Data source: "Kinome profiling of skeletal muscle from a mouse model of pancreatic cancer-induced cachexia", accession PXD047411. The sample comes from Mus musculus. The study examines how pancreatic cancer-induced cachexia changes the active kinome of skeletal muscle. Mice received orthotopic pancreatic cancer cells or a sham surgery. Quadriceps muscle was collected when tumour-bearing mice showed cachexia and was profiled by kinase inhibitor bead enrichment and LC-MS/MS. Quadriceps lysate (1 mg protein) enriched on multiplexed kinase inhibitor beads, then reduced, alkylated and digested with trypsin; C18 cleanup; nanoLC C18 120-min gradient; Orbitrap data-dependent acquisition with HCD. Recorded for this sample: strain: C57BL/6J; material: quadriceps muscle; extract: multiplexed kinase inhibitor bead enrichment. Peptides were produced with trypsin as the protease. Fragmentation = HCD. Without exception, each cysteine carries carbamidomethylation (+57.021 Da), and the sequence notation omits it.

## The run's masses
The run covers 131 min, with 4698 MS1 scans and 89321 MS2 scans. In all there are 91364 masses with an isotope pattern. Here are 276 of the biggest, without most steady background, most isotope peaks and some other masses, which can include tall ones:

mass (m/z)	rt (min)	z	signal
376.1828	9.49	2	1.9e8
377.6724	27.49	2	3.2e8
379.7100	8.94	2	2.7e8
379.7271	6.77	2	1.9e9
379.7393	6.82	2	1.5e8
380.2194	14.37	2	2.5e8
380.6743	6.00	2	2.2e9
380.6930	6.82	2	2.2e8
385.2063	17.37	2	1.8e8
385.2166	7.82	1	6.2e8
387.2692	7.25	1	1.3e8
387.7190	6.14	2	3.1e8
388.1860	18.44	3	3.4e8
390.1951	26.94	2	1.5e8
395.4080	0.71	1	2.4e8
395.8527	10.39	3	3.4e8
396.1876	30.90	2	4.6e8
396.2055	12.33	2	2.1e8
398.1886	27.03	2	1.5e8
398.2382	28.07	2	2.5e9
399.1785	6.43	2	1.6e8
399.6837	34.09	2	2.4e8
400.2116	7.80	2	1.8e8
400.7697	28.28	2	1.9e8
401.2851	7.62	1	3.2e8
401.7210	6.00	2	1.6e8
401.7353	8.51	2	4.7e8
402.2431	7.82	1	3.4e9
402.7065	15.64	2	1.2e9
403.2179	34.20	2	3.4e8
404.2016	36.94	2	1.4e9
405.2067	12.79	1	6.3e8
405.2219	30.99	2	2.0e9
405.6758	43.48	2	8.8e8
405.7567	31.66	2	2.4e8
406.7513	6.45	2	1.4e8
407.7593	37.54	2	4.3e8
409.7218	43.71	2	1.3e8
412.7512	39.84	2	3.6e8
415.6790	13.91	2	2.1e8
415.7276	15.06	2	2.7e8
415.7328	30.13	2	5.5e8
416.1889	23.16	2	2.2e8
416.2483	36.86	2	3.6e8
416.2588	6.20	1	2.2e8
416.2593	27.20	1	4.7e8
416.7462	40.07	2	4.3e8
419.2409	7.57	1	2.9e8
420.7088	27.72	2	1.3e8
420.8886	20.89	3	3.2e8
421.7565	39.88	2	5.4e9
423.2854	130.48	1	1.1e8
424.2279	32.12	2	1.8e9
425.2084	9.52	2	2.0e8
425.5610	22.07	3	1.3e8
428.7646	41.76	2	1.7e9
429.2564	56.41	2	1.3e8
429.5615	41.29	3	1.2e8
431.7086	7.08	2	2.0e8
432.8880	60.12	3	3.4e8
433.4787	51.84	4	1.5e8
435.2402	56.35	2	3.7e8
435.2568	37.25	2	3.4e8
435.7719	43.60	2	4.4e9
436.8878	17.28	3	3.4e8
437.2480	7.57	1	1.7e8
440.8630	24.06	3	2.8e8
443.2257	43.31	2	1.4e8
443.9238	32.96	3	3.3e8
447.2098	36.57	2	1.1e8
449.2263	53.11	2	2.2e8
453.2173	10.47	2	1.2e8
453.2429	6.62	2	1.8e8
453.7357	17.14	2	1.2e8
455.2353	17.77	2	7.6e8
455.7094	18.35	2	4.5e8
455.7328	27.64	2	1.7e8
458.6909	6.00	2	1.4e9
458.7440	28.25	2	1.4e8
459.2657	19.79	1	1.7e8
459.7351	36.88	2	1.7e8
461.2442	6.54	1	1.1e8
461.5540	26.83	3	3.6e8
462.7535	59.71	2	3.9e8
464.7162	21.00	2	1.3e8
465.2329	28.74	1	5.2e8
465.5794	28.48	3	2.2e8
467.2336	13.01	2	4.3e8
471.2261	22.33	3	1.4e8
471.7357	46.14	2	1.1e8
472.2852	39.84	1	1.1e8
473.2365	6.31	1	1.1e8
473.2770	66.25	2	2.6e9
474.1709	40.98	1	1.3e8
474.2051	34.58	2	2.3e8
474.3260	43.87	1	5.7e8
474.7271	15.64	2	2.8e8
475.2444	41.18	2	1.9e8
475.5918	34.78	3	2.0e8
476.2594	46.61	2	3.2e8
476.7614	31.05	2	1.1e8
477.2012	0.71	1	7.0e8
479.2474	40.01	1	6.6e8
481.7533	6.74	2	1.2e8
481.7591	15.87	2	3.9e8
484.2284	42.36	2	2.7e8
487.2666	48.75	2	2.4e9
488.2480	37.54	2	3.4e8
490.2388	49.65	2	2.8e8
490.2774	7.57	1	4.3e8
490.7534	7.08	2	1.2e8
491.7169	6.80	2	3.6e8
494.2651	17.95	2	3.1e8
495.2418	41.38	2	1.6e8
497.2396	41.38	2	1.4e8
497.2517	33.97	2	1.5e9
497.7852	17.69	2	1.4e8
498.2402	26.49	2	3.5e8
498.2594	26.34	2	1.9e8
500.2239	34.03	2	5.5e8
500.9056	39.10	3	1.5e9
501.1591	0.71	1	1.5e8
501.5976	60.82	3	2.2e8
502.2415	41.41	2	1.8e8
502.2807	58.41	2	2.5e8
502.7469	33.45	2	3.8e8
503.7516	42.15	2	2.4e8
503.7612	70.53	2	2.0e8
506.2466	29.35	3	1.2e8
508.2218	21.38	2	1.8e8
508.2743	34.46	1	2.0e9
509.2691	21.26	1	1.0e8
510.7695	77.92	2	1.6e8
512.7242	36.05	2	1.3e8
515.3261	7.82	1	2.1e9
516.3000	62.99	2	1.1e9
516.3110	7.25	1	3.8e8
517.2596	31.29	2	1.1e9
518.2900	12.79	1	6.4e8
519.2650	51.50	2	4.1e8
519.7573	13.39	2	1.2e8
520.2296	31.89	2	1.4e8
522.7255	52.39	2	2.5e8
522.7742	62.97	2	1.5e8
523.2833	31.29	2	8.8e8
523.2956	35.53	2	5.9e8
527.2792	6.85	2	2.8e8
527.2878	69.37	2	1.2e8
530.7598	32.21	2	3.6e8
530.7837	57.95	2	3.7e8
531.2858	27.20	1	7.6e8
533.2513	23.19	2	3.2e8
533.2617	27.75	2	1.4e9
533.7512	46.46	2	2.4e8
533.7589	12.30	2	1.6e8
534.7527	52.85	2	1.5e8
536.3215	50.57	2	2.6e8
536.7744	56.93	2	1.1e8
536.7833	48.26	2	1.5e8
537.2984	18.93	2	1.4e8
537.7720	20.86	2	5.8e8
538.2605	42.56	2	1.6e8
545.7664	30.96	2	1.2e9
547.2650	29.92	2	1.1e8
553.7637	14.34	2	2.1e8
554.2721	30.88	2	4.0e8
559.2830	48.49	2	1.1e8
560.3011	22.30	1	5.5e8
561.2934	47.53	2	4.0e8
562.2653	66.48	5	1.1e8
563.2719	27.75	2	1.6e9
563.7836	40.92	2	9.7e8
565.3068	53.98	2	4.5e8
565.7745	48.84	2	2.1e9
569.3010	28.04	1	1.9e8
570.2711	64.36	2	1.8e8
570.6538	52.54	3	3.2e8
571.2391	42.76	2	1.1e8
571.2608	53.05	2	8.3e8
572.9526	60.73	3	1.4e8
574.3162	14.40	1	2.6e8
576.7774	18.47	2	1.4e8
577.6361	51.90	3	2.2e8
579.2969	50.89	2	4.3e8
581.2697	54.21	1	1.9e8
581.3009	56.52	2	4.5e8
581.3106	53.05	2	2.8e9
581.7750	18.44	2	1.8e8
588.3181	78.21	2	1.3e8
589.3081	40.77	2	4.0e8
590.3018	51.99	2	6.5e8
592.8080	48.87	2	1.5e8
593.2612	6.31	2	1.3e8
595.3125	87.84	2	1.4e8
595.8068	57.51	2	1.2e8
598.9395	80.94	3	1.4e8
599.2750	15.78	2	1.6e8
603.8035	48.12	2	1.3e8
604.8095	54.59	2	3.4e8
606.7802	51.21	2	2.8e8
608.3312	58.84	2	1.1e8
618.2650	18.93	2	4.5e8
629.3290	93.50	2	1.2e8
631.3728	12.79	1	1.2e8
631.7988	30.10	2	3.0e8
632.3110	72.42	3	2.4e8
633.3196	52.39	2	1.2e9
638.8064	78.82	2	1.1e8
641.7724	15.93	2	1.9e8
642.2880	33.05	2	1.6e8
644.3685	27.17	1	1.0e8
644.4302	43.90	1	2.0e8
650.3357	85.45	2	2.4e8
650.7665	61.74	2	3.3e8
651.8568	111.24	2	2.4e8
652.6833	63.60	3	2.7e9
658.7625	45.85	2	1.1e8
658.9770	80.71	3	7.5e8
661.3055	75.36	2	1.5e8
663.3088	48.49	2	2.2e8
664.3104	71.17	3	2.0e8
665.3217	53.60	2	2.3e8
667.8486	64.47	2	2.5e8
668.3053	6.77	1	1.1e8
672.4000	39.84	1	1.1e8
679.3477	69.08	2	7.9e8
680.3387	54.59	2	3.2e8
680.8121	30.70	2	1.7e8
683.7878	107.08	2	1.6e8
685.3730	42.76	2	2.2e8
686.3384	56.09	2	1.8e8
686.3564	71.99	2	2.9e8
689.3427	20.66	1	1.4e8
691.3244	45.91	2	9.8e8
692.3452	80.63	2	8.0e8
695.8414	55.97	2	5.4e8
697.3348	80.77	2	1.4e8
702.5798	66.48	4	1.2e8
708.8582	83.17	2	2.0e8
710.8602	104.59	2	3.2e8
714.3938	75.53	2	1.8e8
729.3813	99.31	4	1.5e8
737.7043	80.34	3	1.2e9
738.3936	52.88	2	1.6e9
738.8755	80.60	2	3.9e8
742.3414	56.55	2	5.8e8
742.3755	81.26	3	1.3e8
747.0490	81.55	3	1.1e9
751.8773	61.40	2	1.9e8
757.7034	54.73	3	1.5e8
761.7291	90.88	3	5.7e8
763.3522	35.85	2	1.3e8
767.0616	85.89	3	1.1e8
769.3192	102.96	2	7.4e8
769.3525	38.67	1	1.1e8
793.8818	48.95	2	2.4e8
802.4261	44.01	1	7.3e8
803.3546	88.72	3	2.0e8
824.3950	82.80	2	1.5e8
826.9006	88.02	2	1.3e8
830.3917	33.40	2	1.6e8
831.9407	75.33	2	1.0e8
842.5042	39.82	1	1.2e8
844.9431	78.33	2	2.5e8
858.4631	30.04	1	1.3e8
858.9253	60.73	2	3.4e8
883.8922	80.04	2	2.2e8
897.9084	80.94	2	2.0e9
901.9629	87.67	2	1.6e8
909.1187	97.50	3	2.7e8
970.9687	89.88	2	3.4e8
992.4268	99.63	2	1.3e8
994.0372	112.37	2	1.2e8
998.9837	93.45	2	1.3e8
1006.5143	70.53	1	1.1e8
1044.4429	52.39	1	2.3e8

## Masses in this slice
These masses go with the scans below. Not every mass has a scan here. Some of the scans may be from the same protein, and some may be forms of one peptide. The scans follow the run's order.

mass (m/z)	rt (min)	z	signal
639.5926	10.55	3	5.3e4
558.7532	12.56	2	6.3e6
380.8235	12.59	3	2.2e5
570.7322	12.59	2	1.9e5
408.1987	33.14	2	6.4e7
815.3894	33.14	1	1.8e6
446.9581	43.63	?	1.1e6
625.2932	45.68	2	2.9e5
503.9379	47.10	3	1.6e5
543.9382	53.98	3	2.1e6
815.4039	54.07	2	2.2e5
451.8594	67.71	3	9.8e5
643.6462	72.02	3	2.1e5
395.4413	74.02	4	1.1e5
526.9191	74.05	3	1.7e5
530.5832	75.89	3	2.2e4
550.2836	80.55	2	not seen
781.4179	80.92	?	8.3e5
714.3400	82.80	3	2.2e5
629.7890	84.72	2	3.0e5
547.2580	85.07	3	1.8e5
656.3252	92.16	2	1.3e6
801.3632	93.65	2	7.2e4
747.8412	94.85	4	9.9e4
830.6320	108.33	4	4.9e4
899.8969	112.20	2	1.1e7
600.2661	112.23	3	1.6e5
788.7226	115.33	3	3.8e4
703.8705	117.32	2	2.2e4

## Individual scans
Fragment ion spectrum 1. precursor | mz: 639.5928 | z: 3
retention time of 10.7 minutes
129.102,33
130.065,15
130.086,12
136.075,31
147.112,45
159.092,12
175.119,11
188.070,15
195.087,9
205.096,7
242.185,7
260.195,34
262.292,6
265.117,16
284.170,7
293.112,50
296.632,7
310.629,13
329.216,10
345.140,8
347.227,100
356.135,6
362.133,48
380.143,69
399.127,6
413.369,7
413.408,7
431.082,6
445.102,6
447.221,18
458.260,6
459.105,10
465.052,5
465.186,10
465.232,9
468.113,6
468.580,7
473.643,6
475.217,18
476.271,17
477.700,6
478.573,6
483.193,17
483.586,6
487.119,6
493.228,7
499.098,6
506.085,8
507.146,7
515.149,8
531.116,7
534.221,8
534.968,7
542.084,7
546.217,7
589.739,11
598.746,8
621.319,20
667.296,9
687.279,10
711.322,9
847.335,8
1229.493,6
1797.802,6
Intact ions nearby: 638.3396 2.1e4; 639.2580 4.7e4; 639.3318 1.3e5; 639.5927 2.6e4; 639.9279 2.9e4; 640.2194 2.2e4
First choice: unknown

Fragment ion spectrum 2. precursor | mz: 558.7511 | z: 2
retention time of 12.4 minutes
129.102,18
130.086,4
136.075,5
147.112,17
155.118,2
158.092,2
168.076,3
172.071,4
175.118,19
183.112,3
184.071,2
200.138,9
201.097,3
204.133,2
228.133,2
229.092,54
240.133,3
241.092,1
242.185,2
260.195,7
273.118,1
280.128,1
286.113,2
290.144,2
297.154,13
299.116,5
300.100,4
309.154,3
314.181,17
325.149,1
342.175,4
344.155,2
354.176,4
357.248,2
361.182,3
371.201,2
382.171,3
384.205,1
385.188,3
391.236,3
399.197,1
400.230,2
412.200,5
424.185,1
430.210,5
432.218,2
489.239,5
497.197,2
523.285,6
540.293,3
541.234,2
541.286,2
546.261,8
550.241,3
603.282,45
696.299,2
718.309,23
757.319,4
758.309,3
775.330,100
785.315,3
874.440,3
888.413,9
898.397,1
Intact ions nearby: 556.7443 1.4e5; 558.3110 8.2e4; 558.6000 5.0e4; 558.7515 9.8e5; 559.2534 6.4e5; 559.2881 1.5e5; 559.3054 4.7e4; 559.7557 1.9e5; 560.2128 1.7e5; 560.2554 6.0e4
First choice: GGNIGDGGGAADR, probability 99%
Source protein: Transitional endoplasmic reticulum ATPase (Vcp, Q01853)
Peak annotations:
y1	175.118
y2	290.144
y3	361.182
y4	432.218
y5	489.239
y6	546.261
y7	603.282
y8	718.309
y9	775.330
y10	888.413
b3	229.092
b4	342.175
b5	399.197
y1-NH3	158.092
y2-NH3	273.118
y3-NH3	344.155
y9-H2O	757.319
y9-NH3	758.309
b4-NH3	325.149
b5-NH3	382.171
b6-NH3	497.197
a3	201.097
a4	314.181
a5	371.201
p-NH3++	550.241
internal GN	172.071
internal NI-CO	200.138
internal NI	228.133

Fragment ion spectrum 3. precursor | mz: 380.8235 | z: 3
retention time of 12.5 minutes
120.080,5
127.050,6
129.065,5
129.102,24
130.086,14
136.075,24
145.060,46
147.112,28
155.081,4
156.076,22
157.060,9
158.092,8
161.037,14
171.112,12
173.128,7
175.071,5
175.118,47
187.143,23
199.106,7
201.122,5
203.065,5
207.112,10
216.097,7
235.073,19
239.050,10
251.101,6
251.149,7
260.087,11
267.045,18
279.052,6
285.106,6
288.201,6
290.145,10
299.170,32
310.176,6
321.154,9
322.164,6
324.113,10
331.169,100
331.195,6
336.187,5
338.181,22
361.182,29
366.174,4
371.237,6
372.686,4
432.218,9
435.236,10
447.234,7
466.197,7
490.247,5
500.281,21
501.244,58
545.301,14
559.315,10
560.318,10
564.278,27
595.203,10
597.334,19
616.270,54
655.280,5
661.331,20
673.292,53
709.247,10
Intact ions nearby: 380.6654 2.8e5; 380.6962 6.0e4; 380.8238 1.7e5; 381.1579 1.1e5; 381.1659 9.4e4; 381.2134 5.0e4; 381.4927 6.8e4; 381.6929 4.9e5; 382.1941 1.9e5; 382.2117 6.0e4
First choice: GGNIGDGGGAADR with an aluminium ion in place of three protons (+23.958 Da); the site is not settled, probability 40% / something unlisted, probability 60%
Source protein: Transitional endoplasmic reticulum ATPase (Vcp, Q01853), if the peptide is right
Peak annotations:
y1	175.118
y2	290.145
y3	361.182
y4	432.218
b7	595.203
b9	709.247
y1-NH3	158.092

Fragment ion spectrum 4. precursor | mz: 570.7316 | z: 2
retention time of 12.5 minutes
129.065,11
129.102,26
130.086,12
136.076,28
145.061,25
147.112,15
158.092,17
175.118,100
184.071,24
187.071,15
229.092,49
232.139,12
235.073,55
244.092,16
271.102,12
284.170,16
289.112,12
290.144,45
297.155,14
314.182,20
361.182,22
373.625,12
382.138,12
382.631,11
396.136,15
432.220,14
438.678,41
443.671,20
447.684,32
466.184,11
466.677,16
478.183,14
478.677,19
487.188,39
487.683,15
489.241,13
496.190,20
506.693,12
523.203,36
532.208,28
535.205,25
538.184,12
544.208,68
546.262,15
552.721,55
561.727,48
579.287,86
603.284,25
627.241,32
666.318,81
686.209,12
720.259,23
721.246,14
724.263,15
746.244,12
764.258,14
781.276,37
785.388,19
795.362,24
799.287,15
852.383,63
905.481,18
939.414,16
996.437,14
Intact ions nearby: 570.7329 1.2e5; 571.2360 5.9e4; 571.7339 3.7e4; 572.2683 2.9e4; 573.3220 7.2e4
Compared with scan 2, this peptide measures about 23.96 Da heavier. Shared peaks include scan 2's b3, y1, y2, y3, y4, y5, y6 and y7. Shifted by that mass: scan 2's y9 to 799.287.
First choice: GGNIGDGGGAADR with an aluminium ion in place of three protons (+23.958 Da); the site is not settled, probability 90%
Source protein: Transitional endoplasmic reticulum ATPase (Vcp, Q01853)
Peak annotations:
y1	175.118
y2	290.144
y3	361.182
y4	432.220
y5	489.241
y6	546.262
y7	603.284
y9	799.287
b3	229.092
b6	538.184
y1-NH3	158.092
y8-H2O	724.263
y9-H2O	781.276
y10-H2O++	447.684
p-H2O++	561.727

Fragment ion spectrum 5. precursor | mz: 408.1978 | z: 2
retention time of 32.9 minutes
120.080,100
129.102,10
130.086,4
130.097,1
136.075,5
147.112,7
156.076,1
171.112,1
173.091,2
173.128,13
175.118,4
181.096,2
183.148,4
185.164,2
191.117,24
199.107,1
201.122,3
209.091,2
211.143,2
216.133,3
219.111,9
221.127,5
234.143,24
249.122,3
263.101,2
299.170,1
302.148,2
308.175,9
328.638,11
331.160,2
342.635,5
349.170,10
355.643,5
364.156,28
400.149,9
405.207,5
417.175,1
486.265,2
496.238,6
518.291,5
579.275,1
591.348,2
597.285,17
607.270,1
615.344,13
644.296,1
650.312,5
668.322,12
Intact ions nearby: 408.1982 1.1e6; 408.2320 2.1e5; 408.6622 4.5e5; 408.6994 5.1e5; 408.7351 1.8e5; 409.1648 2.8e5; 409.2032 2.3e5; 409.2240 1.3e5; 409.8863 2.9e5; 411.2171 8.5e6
First choice: FATFDSK, probability 99%
Source protein: Calsequestrin-1 (Casq1, O09165)
Peak annotations:
y1	147.112
y2	234.143
y3	349.170
y4	496.238
y5	597.285
y6	668.322
b2	219.111
y1-H2O	129.102
y1-NH3	130.086
y2-H2O	216.133
y3-H2O	331.160
y5-H2O	579.275
y6-H2O	650.312
b3-H2O	302.148
a2	191.117
internal AT	173.091
internal TF-CO	221.127
internal TF	249.122
internal FD	263.101
imm F	120.080

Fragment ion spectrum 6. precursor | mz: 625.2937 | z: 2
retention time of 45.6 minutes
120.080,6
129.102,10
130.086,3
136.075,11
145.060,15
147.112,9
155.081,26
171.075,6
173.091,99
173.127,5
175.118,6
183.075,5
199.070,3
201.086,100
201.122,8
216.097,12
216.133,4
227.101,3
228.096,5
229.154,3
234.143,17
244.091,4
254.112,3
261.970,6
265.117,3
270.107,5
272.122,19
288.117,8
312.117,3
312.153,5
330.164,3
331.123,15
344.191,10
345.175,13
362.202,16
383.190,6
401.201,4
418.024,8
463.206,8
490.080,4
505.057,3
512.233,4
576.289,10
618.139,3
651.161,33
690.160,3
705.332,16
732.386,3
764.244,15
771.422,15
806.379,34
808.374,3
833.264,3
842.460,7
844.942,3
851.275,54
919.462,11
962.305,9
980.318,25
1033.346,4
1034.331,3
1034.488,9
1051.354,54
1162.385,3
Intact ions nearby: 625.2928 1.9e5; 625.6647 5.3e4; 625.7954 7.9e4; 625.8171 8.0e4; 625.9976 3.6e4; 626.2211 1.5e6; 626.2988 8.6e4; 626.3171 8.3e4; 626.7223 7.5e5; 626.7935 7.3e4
First choice: SGADLTEICQR, probability 99%
Source protein: Transitional endoplasmic reticulum ATPase (Vcp, Q01853)
Peak annotations:
y1	175.118
y3	463.206
y4	576.289
y5	705.332
y6	806.379
y7	919.462
y8	1034.488
b2	145.060
b3	216.097
b4	331.123

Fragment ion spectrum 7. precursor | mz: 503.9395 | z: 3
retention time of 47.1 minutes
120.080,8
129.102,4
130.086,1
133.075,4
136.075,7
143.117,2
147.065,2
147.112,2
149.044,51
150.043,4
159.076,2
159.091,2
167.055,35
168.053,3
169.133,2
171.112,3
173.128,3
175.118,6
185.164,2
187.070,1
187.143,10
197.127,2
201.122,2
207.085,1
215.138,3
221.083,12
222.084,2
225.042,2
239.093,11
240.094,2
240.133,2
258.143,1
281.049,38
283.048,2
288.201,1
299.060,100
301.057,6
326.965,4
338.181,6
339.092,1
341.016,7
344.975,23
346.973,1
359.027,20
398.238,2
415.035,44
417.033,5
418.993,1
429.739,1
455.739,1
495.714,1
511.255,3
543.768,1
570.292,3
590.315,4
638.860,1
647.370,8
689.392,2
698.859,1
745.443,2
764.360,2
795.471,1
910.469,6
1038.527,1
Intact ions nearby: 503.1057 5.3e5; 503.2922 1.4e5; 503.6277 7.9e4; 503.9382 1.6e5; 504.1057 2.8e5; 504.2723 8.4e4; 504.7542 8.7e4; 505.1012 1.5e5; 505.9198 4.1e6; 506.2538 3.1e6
First choice: LGSLTQGGEHEILR, probability 90%
Source protein: Protein kinase C eta type (Prkch, P23298)
Peak annotations:
y1	175.118
y2	288.201
y8	910.469
y8++	455.739
y9	1038.527
y10++	570.292
y13++	698.859
b2	171.112
b3	258.143
y9-NH3++	511.255
b3-H2O	240.133
a2	143.117

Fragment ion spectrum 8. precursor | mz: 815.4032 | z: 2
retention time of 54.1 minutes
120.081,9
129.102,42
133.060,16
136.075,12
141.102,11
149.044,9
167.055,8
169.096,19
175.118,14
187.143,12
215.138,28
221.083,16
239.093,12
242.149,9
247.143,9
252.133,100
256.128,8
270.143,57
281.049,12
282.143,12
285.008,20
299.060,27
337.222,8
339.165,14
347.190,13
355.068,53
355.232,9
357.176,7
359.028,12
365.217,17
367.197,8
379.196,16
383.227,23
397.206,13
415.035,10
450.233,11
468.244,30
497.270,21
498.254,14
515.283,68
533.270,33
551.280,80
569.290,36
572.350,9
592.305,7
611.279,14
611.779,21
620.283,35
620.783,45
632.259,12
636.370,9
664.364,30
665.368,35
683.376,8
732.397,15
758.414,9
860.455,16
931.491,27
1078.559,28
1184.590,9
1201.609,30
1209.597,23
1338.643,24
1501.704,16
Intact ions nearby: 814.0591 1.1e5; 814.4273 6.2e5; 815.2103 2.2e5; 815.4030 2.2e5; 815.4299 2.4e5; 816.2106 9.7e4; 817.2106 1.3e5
First choice: KYEMFAQTLQQSR, probability 90%
Source protein: Transitional endoplasmic reticulum ATPase (Vcp, Q01853)
Peak annotations:
y1	175.118
y6	732.397
y7	860.455
y8	931.491
y9	1078.559
y10	1209.597
y11	1338.643
y12	1501.704
imm F	120.081
imm Y	136.075

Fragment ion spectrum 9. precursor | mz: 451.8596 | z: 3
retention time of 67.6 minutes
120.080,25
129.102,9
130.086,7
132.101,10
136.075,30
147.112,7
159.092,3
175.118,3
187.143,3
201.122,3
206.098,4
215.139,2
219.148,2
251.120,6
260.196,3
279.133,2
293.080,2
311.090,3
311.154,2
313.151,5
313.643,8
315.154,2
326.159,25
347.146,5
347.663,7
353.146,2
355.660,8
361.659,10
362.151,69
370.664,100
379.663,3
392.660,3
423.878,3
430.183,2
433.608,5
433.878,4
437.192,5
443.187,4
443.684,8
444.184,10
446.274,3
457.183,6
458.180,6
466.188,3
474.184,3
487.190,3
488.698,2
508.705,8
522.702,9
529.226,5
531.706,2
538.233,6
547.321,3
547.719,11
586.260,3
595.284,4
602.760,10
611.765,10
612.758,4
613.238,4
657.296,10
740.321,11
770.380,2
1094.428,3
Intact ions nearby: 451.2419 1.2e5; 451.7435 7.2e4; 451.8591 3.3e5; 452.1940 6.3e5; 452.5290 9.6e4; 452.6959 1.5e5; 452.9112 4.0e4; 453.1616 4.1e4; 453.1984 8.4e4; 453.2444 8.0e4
First choice: FYEGTADEMYK, probability 60% / something unlisted, probability 40%
Source protein: Hydroxyacylglutathione hydrolase, mitochondrial (Hagh, Q99KB8), if the peptide is right
Peak annotations:
y1	147.112
y1-H2O	129.102
y1-NH3	130.086
imm F	120.080
imm Y	136.075

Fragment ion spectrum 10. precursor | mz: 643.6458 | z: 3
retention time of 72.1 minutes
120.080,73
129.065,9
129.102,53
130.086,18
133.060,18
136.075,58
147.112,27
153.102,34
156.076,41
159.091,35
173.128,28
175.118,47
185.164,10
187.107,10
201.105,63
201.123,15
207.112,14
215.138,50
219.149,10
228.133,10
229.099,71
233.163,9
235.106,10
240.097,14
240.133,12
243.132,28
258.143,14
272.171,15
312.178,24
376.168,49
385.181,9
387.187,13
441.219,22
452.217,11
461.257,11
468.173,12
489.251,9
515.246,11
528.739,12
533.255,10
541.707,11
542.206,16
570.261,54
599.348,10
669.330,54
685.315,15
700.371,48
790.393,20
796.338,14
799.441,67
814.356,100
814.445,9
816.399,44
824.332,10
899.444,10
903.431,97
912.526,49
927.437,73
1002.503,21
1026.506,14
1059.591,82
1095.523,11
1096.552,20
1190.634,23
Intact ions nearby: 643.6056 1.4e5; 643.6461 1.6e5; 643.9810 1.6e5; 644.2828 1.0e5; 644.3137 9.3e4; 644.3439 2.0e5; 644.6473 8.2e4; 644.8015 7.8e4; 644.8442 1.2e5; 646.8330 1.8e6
First choice: KPNSEEEIVSFVEEHR, probability 99%
Source protein: Calsequestrin-1 (Casq1, O09165)
Peak annotations:
y1	175.118
y2	312.178
y3	441.219
y4	570.261
y5	669.330
y6	816.399
y7	903.431
y7++	452.217
y8	1002.503
b6	685.315
b7	814.356
b8	927.437
b9	1026.506
b7-H2O	796.338
b10-H2O	1095.523
a8	899.444
imm F	120.080

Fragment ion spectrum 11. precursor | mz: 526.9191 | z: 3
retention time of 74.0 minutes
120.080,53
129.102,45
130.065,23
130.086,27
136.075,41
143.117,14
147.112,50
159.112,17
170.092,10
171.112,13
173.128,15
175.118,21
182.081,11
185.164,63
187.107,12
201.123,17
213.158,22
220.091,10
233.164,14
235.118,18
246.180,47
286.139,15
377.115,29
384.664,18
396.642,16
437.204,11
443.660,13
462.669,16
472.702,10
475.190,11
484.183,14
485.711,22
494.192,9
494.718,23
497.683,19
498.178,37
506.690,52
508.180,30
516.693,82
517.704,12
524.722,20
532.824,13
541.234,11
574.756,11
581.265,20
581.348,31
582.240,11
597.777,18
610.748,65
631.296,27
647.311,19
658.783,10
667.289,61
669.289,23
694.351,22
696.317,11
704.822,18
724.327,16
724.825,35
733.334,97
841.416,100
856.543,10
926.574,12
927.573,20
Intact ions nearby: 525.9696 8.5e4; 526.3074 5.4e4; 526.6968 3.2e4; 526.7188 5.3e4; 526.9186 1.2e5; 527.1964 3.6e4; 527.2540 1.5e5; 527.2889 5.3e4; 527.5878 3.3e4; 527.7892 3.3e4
First choice: LGDVISIQPCPDVK, carrying a calcium ion in place of two protons (+37.947 Da) at an undetermined site, probability 90%
Source protein: Transitional endoplasmic reticulum ATPase (Vcp, Q01853)
Peak annotations:
y1	147.112
y2	246.180
y9++	541.234
y10++	597.777
y11++	647.311
y12++	704.822
y13++	733.334
b2	171.112
b3	286.139
y1-H2O	129.102
y1-NH3	130.086
y12-NH3++	696.317
y13-H2O++	724.327
y13-NH3++	724.825
a2	143.117

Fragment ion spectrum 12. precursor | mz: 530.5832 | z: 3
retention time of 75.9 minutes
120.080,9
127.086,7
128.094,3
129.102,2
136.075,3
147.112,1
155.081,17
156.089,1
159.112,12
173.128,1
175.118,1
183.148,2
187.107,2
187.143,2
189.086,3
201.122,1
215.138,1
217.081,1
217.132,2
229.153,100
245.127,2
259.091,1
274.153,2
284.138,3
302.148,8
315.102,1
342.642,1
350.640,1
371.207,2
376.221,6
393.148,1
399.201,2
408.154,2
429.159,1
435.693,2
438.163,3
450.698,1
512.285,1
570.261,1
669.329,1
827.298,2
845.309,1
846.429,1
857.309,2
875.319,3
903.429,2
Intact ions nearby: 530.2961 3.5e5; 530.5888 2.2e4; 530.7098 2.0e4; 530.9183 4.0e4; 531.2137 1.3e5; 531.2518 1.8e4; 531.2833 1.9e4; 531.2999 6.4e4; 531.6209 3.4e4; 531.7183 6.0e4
Compared with scan 10, the neutral mass is about 339.19 Da lighter. Recurring here: scan 10's y1, y4, y5 and y7.
First choice: SEEEIVSFVEEHR, probability 70% / something unlisted, probability 30%
Source protein: Calsequestrin-1 (Casq1, O09165), if the peptide is right
Peak annotations:
y1	175.118
y4	570.261
y5	669.329
y7	903.429
b2	217.081
a2	189.086
imm F	120.080

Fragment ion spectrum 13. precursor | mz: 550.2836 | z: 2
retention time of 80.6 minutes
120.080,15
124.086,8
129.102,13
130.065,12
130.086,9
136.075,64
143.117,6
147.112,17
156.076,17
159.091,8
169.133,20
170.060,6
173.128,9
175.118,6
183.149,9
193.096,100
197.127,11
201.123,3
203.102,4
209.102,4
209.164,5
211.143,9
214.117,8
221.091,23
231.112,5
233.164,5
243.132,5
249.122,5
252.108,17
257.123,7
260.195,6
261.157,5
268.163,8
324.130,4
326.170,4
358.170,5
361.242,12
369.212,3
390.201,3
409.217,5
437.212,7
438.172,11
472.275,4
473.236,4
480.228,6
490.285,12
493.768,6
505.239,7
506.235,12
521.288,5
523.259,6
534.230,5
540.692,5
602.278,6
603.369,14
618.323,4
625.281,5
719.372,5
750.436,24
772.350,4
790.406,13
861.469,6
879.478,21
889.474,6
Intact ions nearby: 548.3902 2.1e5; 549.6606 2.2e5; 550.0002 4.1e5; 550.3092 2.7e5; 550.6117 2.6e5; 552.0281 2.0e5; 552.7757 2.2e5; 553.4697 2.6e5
First choice: GYEFLETLK, probability 99%
Source protein: Calsequestrin-1 (Casq1, O09165)
Peak annotations:
y1	147.112
y2	260.195
y3	361.242
y4	490.285
y5	603.369
y6	750.436
y7	879.478
b2	221.091
y1-H2O	129.102
y1-NH3	130.086
y4-H2O	472.275
y7-H2O	861.469
a2	193.096
internal FL-CO	233.164
internal LE	243.132
internal FL	261.157
internal EFL	390.201
imm F	120.080
imm Y	136.075

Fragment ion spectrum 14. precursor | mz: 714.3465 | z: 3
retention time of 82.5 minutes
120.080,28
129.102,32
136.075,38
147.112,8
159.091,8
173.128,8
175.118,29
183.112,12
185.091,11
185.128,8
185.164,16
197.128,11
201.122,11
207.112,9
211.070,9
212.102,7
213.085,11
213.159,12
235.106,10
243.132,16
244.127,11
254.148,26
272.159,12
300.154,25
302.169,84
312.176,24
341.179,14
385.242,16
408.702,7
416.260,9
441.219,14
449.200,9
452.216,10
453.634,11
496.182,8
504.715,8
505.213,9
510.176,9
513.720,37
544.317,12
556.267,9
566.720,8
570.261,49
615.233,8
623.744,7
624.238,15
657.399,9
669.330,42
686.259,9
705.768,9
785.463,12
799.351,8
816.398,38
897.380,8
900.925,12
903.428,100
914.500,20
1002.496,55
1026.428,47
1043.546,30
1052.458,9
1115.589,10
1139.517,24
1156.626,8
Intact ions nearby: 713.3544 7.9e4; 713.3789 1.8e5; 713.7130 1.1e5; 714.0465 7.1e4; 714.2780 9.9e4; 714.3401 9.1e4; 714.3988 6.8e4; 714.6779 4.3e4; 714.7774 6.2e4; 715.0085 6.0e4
Compared with scan 10, the neutral mass is about 212.10 Da heavier. Recurring here: that scan's y2, y3, y4, y5, y6, y7, y7++ and y8. Shifted by that mass: scan 10's b8 to 1139.517 (b10 here).
First choice: PDKPNSEEEIVSFVEEHR, probability 90%
Source protein: Calsequestrin-1 (Casq1, O09165)
Peak annotations:
y1	175.118
y2	312.176
y3	441.219
y4	570.261
y5	669.330
y6	816.398
y6++	408.702
y7	903.428
y7++	452.216
y8	1002.496
y9	1115.589
y15++	900.925
b2	213.085
b3	341.179
b8++	449.200
b9	1026.428
b9++	513.720
b10	1139.517
b9-H2O++	504.715
b9-NH3++	505.213
a2	185.091
internal IV-CO	185.164
internal SF-CO	207.112
internal PN	212.102
internal IV	213.159
internal SF	235.106
internal EI	243.132
internal DK	244.127
internal PNSEEE	686.259
imm F	120.080

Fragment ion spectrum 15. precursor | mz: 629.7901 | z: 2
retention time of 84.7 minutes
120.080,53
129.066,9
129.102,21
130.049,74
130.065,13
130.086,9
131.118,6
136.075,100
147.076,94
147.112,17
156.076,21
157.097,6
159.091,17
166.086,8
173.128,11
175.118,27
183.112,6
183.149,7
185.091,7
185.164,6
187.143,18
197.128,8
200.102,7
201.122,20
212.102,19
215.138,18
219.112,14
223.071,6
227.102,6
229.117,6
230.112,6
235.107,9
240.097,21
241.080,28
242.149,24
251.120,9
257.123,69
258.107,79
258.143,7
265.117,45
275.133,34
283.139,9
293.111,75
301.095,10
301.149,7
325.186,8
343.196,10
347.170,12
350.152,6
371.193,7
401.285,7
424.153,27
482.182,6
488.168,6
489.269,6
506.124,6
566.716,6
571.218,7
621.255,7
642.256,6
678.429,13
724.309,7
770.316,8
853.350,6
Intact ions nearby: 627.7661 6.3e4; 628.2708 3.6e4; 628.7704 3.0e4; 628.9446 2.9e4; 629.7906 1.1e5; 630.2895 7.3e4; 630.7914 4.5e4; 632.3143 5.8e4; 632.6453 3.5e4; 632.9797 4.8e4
First choice: YEMFAQTLQQ, probability 99%
Source protein: Transitional endoplasmic reticulum ATPase (Vcp, Q01853)
Peak annotations:
y1	147.076
y2	275.133
y4	489.269
b2	293.111
b3	424.153
b4	571.218
b5	642.256
b6	770.316
y1-H2O	129.066
y1-NH3	130.049
y2-H2O	257.123
y2-NH3	258.107
y3-NH3	371.193
b7-H2O	853.350
a2	265.117
internal TL-CO	187.143
internal TL-H2O	197.128
internal AQ	200.102
internal QT-H2O	212.102
internal TL	215.138
internal FA	219.112
internal QT	230.112
internal LQ	242.149
internal AQT-H2O	283.139
internal AQT	301.149
internal QTL-H2O	325.186
internal QTL	343.196
internal FAQ	347.170
internal MFA	350.152
imm F	120.080
imm Y	136.075

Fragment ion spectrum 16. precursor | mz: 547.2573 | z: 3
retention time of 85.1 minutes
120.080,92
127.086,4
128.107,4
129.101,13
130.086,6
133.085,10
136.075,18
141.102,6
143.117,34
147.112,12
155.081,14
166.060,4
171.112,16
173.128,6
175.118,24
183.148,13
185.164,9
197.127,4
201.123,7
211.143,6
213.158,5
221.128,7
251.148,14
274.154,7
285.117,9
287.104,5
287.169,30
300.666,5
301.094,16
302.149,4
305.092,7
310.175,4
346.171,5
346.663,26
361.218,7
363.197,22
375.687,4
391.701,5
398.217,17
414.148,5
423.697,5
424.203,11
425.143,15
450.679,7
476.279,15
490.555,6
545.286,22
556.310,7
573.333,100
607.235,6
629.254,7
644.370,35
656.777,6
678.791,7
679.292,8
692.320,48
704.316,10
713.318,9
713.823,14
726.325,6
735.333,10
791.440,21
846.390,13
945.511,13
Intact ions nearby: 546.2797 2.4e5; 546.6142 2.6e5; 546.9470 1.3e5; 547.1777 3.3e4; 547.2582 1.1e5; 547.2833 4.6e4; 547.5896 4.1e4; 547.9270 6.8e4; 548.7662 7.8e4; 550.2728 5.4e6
First choice: unknown

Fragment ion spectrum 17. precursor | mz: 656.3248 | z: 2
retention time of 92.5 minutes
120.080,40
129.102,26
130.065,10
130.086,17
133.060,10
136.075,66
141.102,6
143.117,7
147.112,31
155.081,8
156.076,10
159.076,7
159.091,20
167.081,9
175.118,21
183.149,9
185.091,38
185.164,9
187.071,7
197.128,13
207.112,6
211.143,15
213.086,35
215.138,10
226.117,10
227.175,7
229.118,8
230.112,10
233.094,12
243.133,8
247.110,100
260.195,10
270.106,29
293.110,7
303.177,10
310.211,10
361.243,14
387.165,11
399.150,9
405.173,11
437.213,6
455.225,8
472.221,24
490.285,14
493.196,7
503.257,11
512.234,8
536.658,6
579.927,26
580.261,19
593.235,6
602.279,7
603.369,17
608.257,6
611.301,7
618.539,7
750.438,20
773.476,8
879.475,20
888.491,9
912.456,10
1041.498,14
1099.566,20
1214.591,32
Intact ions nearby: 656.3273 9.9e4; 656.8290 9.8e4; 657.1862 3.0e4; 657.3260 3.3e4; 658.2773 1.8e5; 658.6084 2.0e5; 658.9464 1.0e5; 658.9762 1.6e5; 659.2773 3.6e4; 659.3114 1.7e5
Against scan 13, this peptide measures about 212.08 Da heavier. Recurring here: that scan's y1, y2, y3, y4, y5, y6 and y7.
First choice: PDGYEFLETLK, probability 99%
Source protein: Calsequestrin-1 (Casq1, O09165)
Peak annotations:
y1	147.112
y2	260.195
y3	361.243
y4	490.285
y5	603.369
y6	750.438
y7	879.475
y9	1099.566
y10	1214.591
b2	213.086
b3	270.106
y1-H2O	129.102
y1-NH3	130.086
a2	185.091
imm F	120.080
imm Y	136.075

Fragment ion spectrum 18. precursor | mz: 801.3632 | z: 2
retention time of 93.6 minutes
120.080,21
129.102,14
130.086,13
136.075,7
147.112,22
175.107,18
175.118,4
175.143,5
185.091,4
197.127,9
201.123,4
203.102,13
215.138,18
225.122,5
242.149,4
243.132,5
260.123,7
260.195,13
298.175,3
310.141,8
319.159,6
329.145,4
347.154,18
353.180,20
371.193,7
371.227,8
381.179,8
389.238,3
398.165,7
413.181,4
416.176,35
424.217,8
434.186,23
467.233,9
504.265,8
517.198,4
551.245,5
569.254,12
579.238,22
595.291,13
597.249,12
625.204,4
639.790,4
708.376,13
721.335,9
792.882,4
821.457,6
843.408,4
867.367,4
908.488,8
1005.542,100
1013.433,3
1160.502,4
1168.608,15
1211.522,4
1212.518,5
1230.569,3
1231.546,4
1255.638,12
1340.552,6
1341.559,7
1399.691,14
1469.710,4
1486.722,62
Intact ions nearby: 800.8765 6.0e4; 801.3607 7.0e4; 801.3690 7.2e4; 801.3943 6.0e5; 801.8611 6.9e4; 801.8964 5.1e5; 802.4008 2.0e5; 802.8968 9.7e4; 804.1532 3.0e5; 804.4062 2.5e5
First choice: ELQAFENIEDEIK + an aluminium ion in place of three protons (+23.958 Da) (site open), probability 90%
Source protein: Calsequestrin-1 (Casq1, O09165)
Peak annotations:
y1	147.112
y2	260.195
y3	389.238
y4	504.265
y8	1013.433
y9	1160.502
y10	1231.546
b2	243.132
b3	371.193
y1-H2O	129.102
y1-NH3	130.086
y3-H2O	371.227
y7-NH3	843.408
b2-H2O	225.122
b3-H2O	353.180
b4-H2O	424.217
a2	215.138
imm F	120.080

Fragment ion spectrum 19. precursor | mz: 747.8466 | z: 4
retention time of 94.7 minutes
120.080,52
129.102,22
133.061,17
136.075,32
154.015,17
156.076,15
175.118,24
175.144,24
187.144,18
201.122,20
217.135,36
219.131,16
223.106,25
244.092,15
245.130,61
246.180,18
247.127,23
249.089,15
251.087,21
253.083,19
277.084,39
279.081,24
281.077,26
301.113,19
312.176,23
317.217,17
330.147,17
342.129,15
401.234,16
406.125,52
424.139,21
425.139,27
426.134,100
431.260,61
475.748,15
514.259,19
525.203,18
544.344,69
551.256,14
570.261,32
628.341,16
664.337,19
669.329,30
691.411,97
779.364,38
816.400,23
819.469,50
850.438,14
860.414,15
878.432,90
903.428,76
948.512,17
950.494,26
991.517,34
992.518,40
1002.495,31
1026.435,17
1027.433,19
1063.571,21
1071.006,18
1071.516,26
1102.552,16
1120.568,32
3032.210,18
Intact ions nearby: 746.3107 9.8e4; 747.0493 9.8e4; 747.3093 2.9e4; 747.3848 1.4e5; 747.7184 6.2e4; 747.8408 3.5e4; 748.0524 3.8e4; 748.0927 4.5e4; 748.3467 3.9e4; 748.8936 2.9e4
Compared with scan 14, the neutral mass is about 847.34 Da heavier. The peaks in common include that scan's y1, y2, y4, y5, y6, y7 and y8.
First choice: M[Oxidation]EEPMTIPDKPNSEEEIVSFVEEHR, probability 90%
Source protein: Calsequestrin-1 (Casq1, O09165)
Peak annotations:
y1	175.118
y2	312.176
y4	570.261
y5	669.329
y6	816.400
y7	903.428
y8	1002.495
y18++	1071.006
b2	277.084
b3	406.125
b3-CH4SO	342.129
a2	249.089
internal PMT	330.147
imm F	120.080
y18++ iso1	1071.516

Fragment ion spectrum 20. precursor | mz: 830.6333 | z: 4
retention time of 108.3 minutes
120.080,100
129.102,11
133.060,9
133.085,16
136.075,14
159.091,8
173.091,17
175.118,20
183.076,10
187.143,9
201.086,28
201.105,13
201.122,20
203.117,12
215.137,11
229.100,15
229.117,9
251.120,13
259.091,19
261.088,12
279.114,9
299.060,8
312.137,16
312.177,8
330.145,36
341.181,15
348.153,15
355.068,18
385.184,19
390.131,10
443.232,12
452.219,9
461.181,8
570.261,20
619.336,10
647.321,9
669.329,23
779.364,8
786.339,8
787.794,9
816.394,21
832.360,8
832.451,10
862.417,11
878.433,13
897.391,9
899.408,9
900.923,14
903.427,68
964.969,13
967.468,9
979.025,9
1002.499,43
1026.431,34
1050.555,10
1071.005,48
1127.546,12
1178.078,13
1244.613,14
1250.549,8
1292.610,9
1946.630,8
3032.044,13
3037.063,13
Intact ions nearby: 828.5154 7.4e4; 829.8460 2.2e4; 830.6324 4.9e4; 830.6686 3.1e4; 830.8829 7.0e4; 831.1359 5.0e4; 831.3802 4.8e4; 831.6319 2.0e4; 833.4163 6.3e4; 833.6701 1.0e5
Compared with scan 14, the neutral mass is about 1178.49 Da heavier. Recurring here: scan 14's y2, y4, y5, y6, y7, y7++, y8 and y15++.
First choice: EAFMEEPMTIPDKPNSEEEIVSFVEEHR, probability 99%
Source protein: Calsequestrin-1 (Casq1, O09165)
Peak annotations:
y1	175.118
y2	312.177
y4	570.261
y5	669.329
y6	816.394
y7	903.427
y7++	452.219
y8	1002.499
y10	1244.613
y15++	900.923
y16++	964.969
y18++	1071.005
y19++	1127.546
y20++	1178.078
b2	201.086
b3	348.153
b2-H2O	183.076
b3-H2O	330.145
b4-H2O	461.181
a2	173.091
internal TI-CO	187.143
internal PM-CO	201.105
internal VE-CO	201.122
internal TI	215.137
internal PM	229.100
internal VE	229.117
internal FM-CO	251.120
internal EE	259.091
internal ME	261.088
internal FM	279.114
internal PDK	341.181
internal MEE	390.131
internal PMTI	443.232
imm F	120.080

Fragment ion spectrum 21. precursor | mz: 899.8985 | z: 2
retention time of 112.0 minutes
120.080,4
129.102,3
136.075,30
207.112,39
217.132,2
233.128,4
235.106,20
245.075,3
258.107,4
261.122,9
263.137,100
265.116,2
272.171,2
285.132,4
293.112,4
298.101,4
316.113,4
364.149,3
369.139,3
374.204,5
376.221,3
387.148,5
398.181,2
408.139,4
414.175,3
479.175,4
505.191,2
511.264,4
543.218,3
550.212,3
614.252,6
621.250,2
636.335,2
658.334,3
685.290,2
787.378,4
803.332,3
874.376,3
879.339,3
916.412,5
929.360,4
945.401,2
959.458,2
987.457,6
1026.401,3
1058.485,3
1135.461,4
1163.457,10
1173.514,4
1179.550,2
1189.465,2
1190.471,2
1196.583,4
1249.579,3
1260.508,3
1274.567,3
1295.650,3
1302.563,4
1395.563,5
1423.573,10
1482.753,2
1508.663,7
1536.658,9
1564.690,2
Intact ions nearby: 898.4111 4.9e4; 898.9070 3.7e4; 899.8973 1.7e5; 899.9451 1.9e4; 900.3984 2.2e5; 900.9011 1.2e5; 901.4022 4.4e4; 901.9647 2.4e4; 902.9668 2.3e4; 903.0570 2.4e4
First choice: AYEDAAEEFHPYIPF, probability 99%
Source protein: Calsequestrin-1 (Casq1, O09165)
Peak annotations:
y2	263.137
y3	376.221
y5	636.335
y10	1249.579
y13	1564.690
b2	235.106
b3	364.149
b4	479.175
b5	550.212
b6	621.250
b8	879.339
b9	1026.401
b10	1163.457
b11	1260.508
b12	1423.573
b13	1536.658
a2	207.112
a10	1135.461
a13	1508.663
internal PY-CO	233.128
internal ED	245.075
internal DAA	258.107
internal PY	261.122
internal YE-CO	265.116
internal FH	285.132
internal YE	293.112
internal EDA-H2O	298.101
internal EDA	316.113
internal PYI	374.204
internal EDAA	387.148
internal HPY	398.181
internal YED	408.139
internal EFH	414.175
internal HPYI	511.264
internal EEFH	543.218
imm F	120.080
imm Y	136.075

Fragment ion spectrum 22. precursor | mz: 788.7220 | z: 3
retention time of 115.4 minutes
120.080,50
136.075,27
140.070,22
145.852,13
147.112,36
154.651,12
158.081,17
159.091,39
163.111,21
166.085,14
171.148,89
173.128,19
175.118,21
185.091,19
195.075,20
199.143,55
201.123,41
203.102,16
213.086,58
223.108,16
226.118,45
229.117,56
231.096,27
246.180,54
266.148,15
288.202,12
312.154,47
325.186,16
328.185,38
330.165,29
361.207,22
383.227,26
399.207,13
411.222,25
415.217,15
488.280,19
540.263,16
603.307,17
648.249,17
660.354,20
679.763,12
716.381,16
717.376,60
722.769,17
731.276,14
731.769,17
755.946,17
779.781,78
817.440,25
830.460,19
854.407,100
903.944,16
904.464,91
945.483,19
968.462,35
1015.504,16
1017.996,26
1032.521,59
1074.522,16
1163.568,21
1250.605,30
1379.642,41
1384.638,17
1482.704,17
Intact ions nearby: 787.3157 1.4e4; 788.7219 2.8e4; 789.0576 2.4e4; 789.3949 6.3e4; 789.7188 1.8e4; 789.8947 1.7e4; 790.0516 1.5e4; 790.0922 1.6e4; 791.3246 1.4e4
First choice: ETVVEVPQVTWEDIGGLEDVK and a sodium ion in place of a proton (+21.982 Da), position not fixed by the fragments, probability 90%
Source protein: Transitional endoplasmic reticulum ATPase (Vcp, Q01853)
Peak annotations:
y1	147.112
y2	246.180
y3	361.207
y6	660.354
y7	717.376
y8	830.460
y9	945.483
y13	1482.704
y15++	854.407
y16++	903.944
y17++	968.462
y18++	1017.996
b2	231.096
b3	330.165
b2-H2O	213.086
b3-H2O	312.154
b4-H2O	411.222
b5-H2O	540.263
a2	203.102
internal VPQ	325.186
internal VVE	328.185
imm W	159.091

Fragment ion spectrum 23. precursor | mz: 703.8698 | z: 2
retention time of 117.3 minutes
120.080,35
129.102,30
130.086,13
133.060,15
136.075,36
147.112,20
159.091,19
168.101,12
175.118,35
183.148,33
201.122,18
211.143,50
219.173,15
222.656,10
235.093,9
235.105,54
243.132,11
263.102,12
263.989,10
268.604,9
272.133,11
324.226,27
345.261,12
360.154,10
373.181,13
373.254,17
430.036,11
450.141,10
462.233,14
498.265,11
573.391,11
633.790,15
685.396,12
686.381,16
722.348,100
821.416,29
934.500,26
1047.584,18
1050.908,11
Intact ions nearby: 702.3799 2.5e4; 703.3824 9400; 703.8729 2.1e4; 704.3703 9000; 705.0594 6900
First choice: DFPLLVPYWEK, probability 99%
Source protein: Calsequestrin-1 (Casq1, O09165)
Peak annotations:
y1	147.112
y3	462.233
y5	722.348
y6	821.416
y7	934.500
y8	1047.584
b2	263.102
b3	360.154
b6	685.396
y1-H2O	129.102
y1-NH3	130.086
a2	235.105
internal PL-CO	183.148
internal PL	211.143
internal PLL	324.226
imm F	120.080
imm Y	136.075
imm W	159.091

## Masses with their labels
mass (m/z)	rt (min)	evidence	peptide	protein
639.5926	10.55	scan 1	unassigned	-
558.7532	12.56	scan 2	GGNIGDGGGAADR	Vcp
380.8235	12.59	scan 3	GGNIGDGGGAADR plus an aluminium ion in place of three protons (+23.958 Da), site not determined (only a guess)	Vcp, if the peptide is right
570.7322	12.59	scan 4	GGNIGDGGGAADR with an aluminium ion in place of three protons (+23.958 Da) (unlocalised)	Vcp
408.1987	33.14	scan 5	FATFDSK	Casq1
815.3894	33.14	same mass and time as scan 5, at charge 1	FATFDSK	Casq1
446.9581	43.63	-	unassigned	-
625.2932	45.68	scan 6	SGADLTEICQR	Vcp
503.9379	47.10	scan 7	LGSLTQGGEHEILR	Prkch
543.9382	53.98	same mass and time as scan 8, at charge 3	KYEMFAQTLQQSR	Vcp
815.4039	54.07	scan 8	KYEMFAQTLQQSR	Vcp
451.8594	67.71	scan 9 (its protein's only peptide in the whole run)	FYEGTADEMYK (uncertain)	Hagh, if the peptide is right (rests on one peptide)
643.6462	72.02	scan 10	KPNSEEEIVSFVEEHR	Casq1
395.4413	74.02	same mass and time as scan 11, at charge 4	LGDVISIQPCPDVK with a calcium ion in place of two protons (+37.947 Da) (unlocalised)	Vcp
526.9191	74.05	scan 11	LGDVISIQPCPDVK plus a calcium ion in place of two protons (+37.947 Da), site not determined	Vcp
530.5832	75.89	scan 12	SEEEIVSFVEEHR (uncertain)	Casq1, if the peptide is right
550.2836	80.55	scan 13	GYEFLETLK	Casq1
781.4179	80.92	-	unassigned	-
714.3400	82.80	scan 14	PDKPNSEEEIVSFVEEHR	Casq1
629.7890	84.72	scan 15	YEMFAQTLQQ	Vcp
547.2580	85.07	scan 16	unassigned	-
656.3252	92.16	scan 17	PDGYEFLETLK	Casq1
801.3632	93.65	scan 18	ELQAFENIEDEIK with an aluminium ion in place of three protons (+23.958 Da) (unlocalised)	Casq1
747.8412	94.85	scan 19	M[Oxidation]EEPMTIPDKPNSEEEIVSFVEEHR	Casq1
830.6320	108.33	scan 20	EAFMEEPMTIPDKPNSEEEIVSFVEEHR	Casq1
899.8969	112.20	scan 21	AYEDAAEEFHPYIPF	Casq1
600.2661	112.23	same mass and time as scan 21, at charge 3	AYEDAAEEFHPYIPF	Casq1
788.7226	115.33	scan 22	ETVVEVPQVTWEDIGGLEDVK, carrying a sodium ion in place of a proton (+21.982 Da) at an undetermined site	Vcp
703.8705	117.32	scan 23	DFPLLVPYWEK	Casq1

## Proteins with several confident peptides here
- Scans 2, 4, 6, 8, 11, 15 and 22: 6 peptides of Transitional endoplasmic reticulum ATPase (Vcp, Q01853). These scans cover residues 96-109, 466-486, 587-599, 683-693 and 754-766 of its 806 residues. Scan 3 may belong here too.
- Scans 5, 10, 13, 14, 17, 18, 19, 20, 21 and 23: 10 peptides of Calsequestrin-1 (Casq1, O09165). These scans cover residues 169-181, 196-217, 233-260, 294-304 and 325-335 of its 405 residues. Scan 12 may belong here too.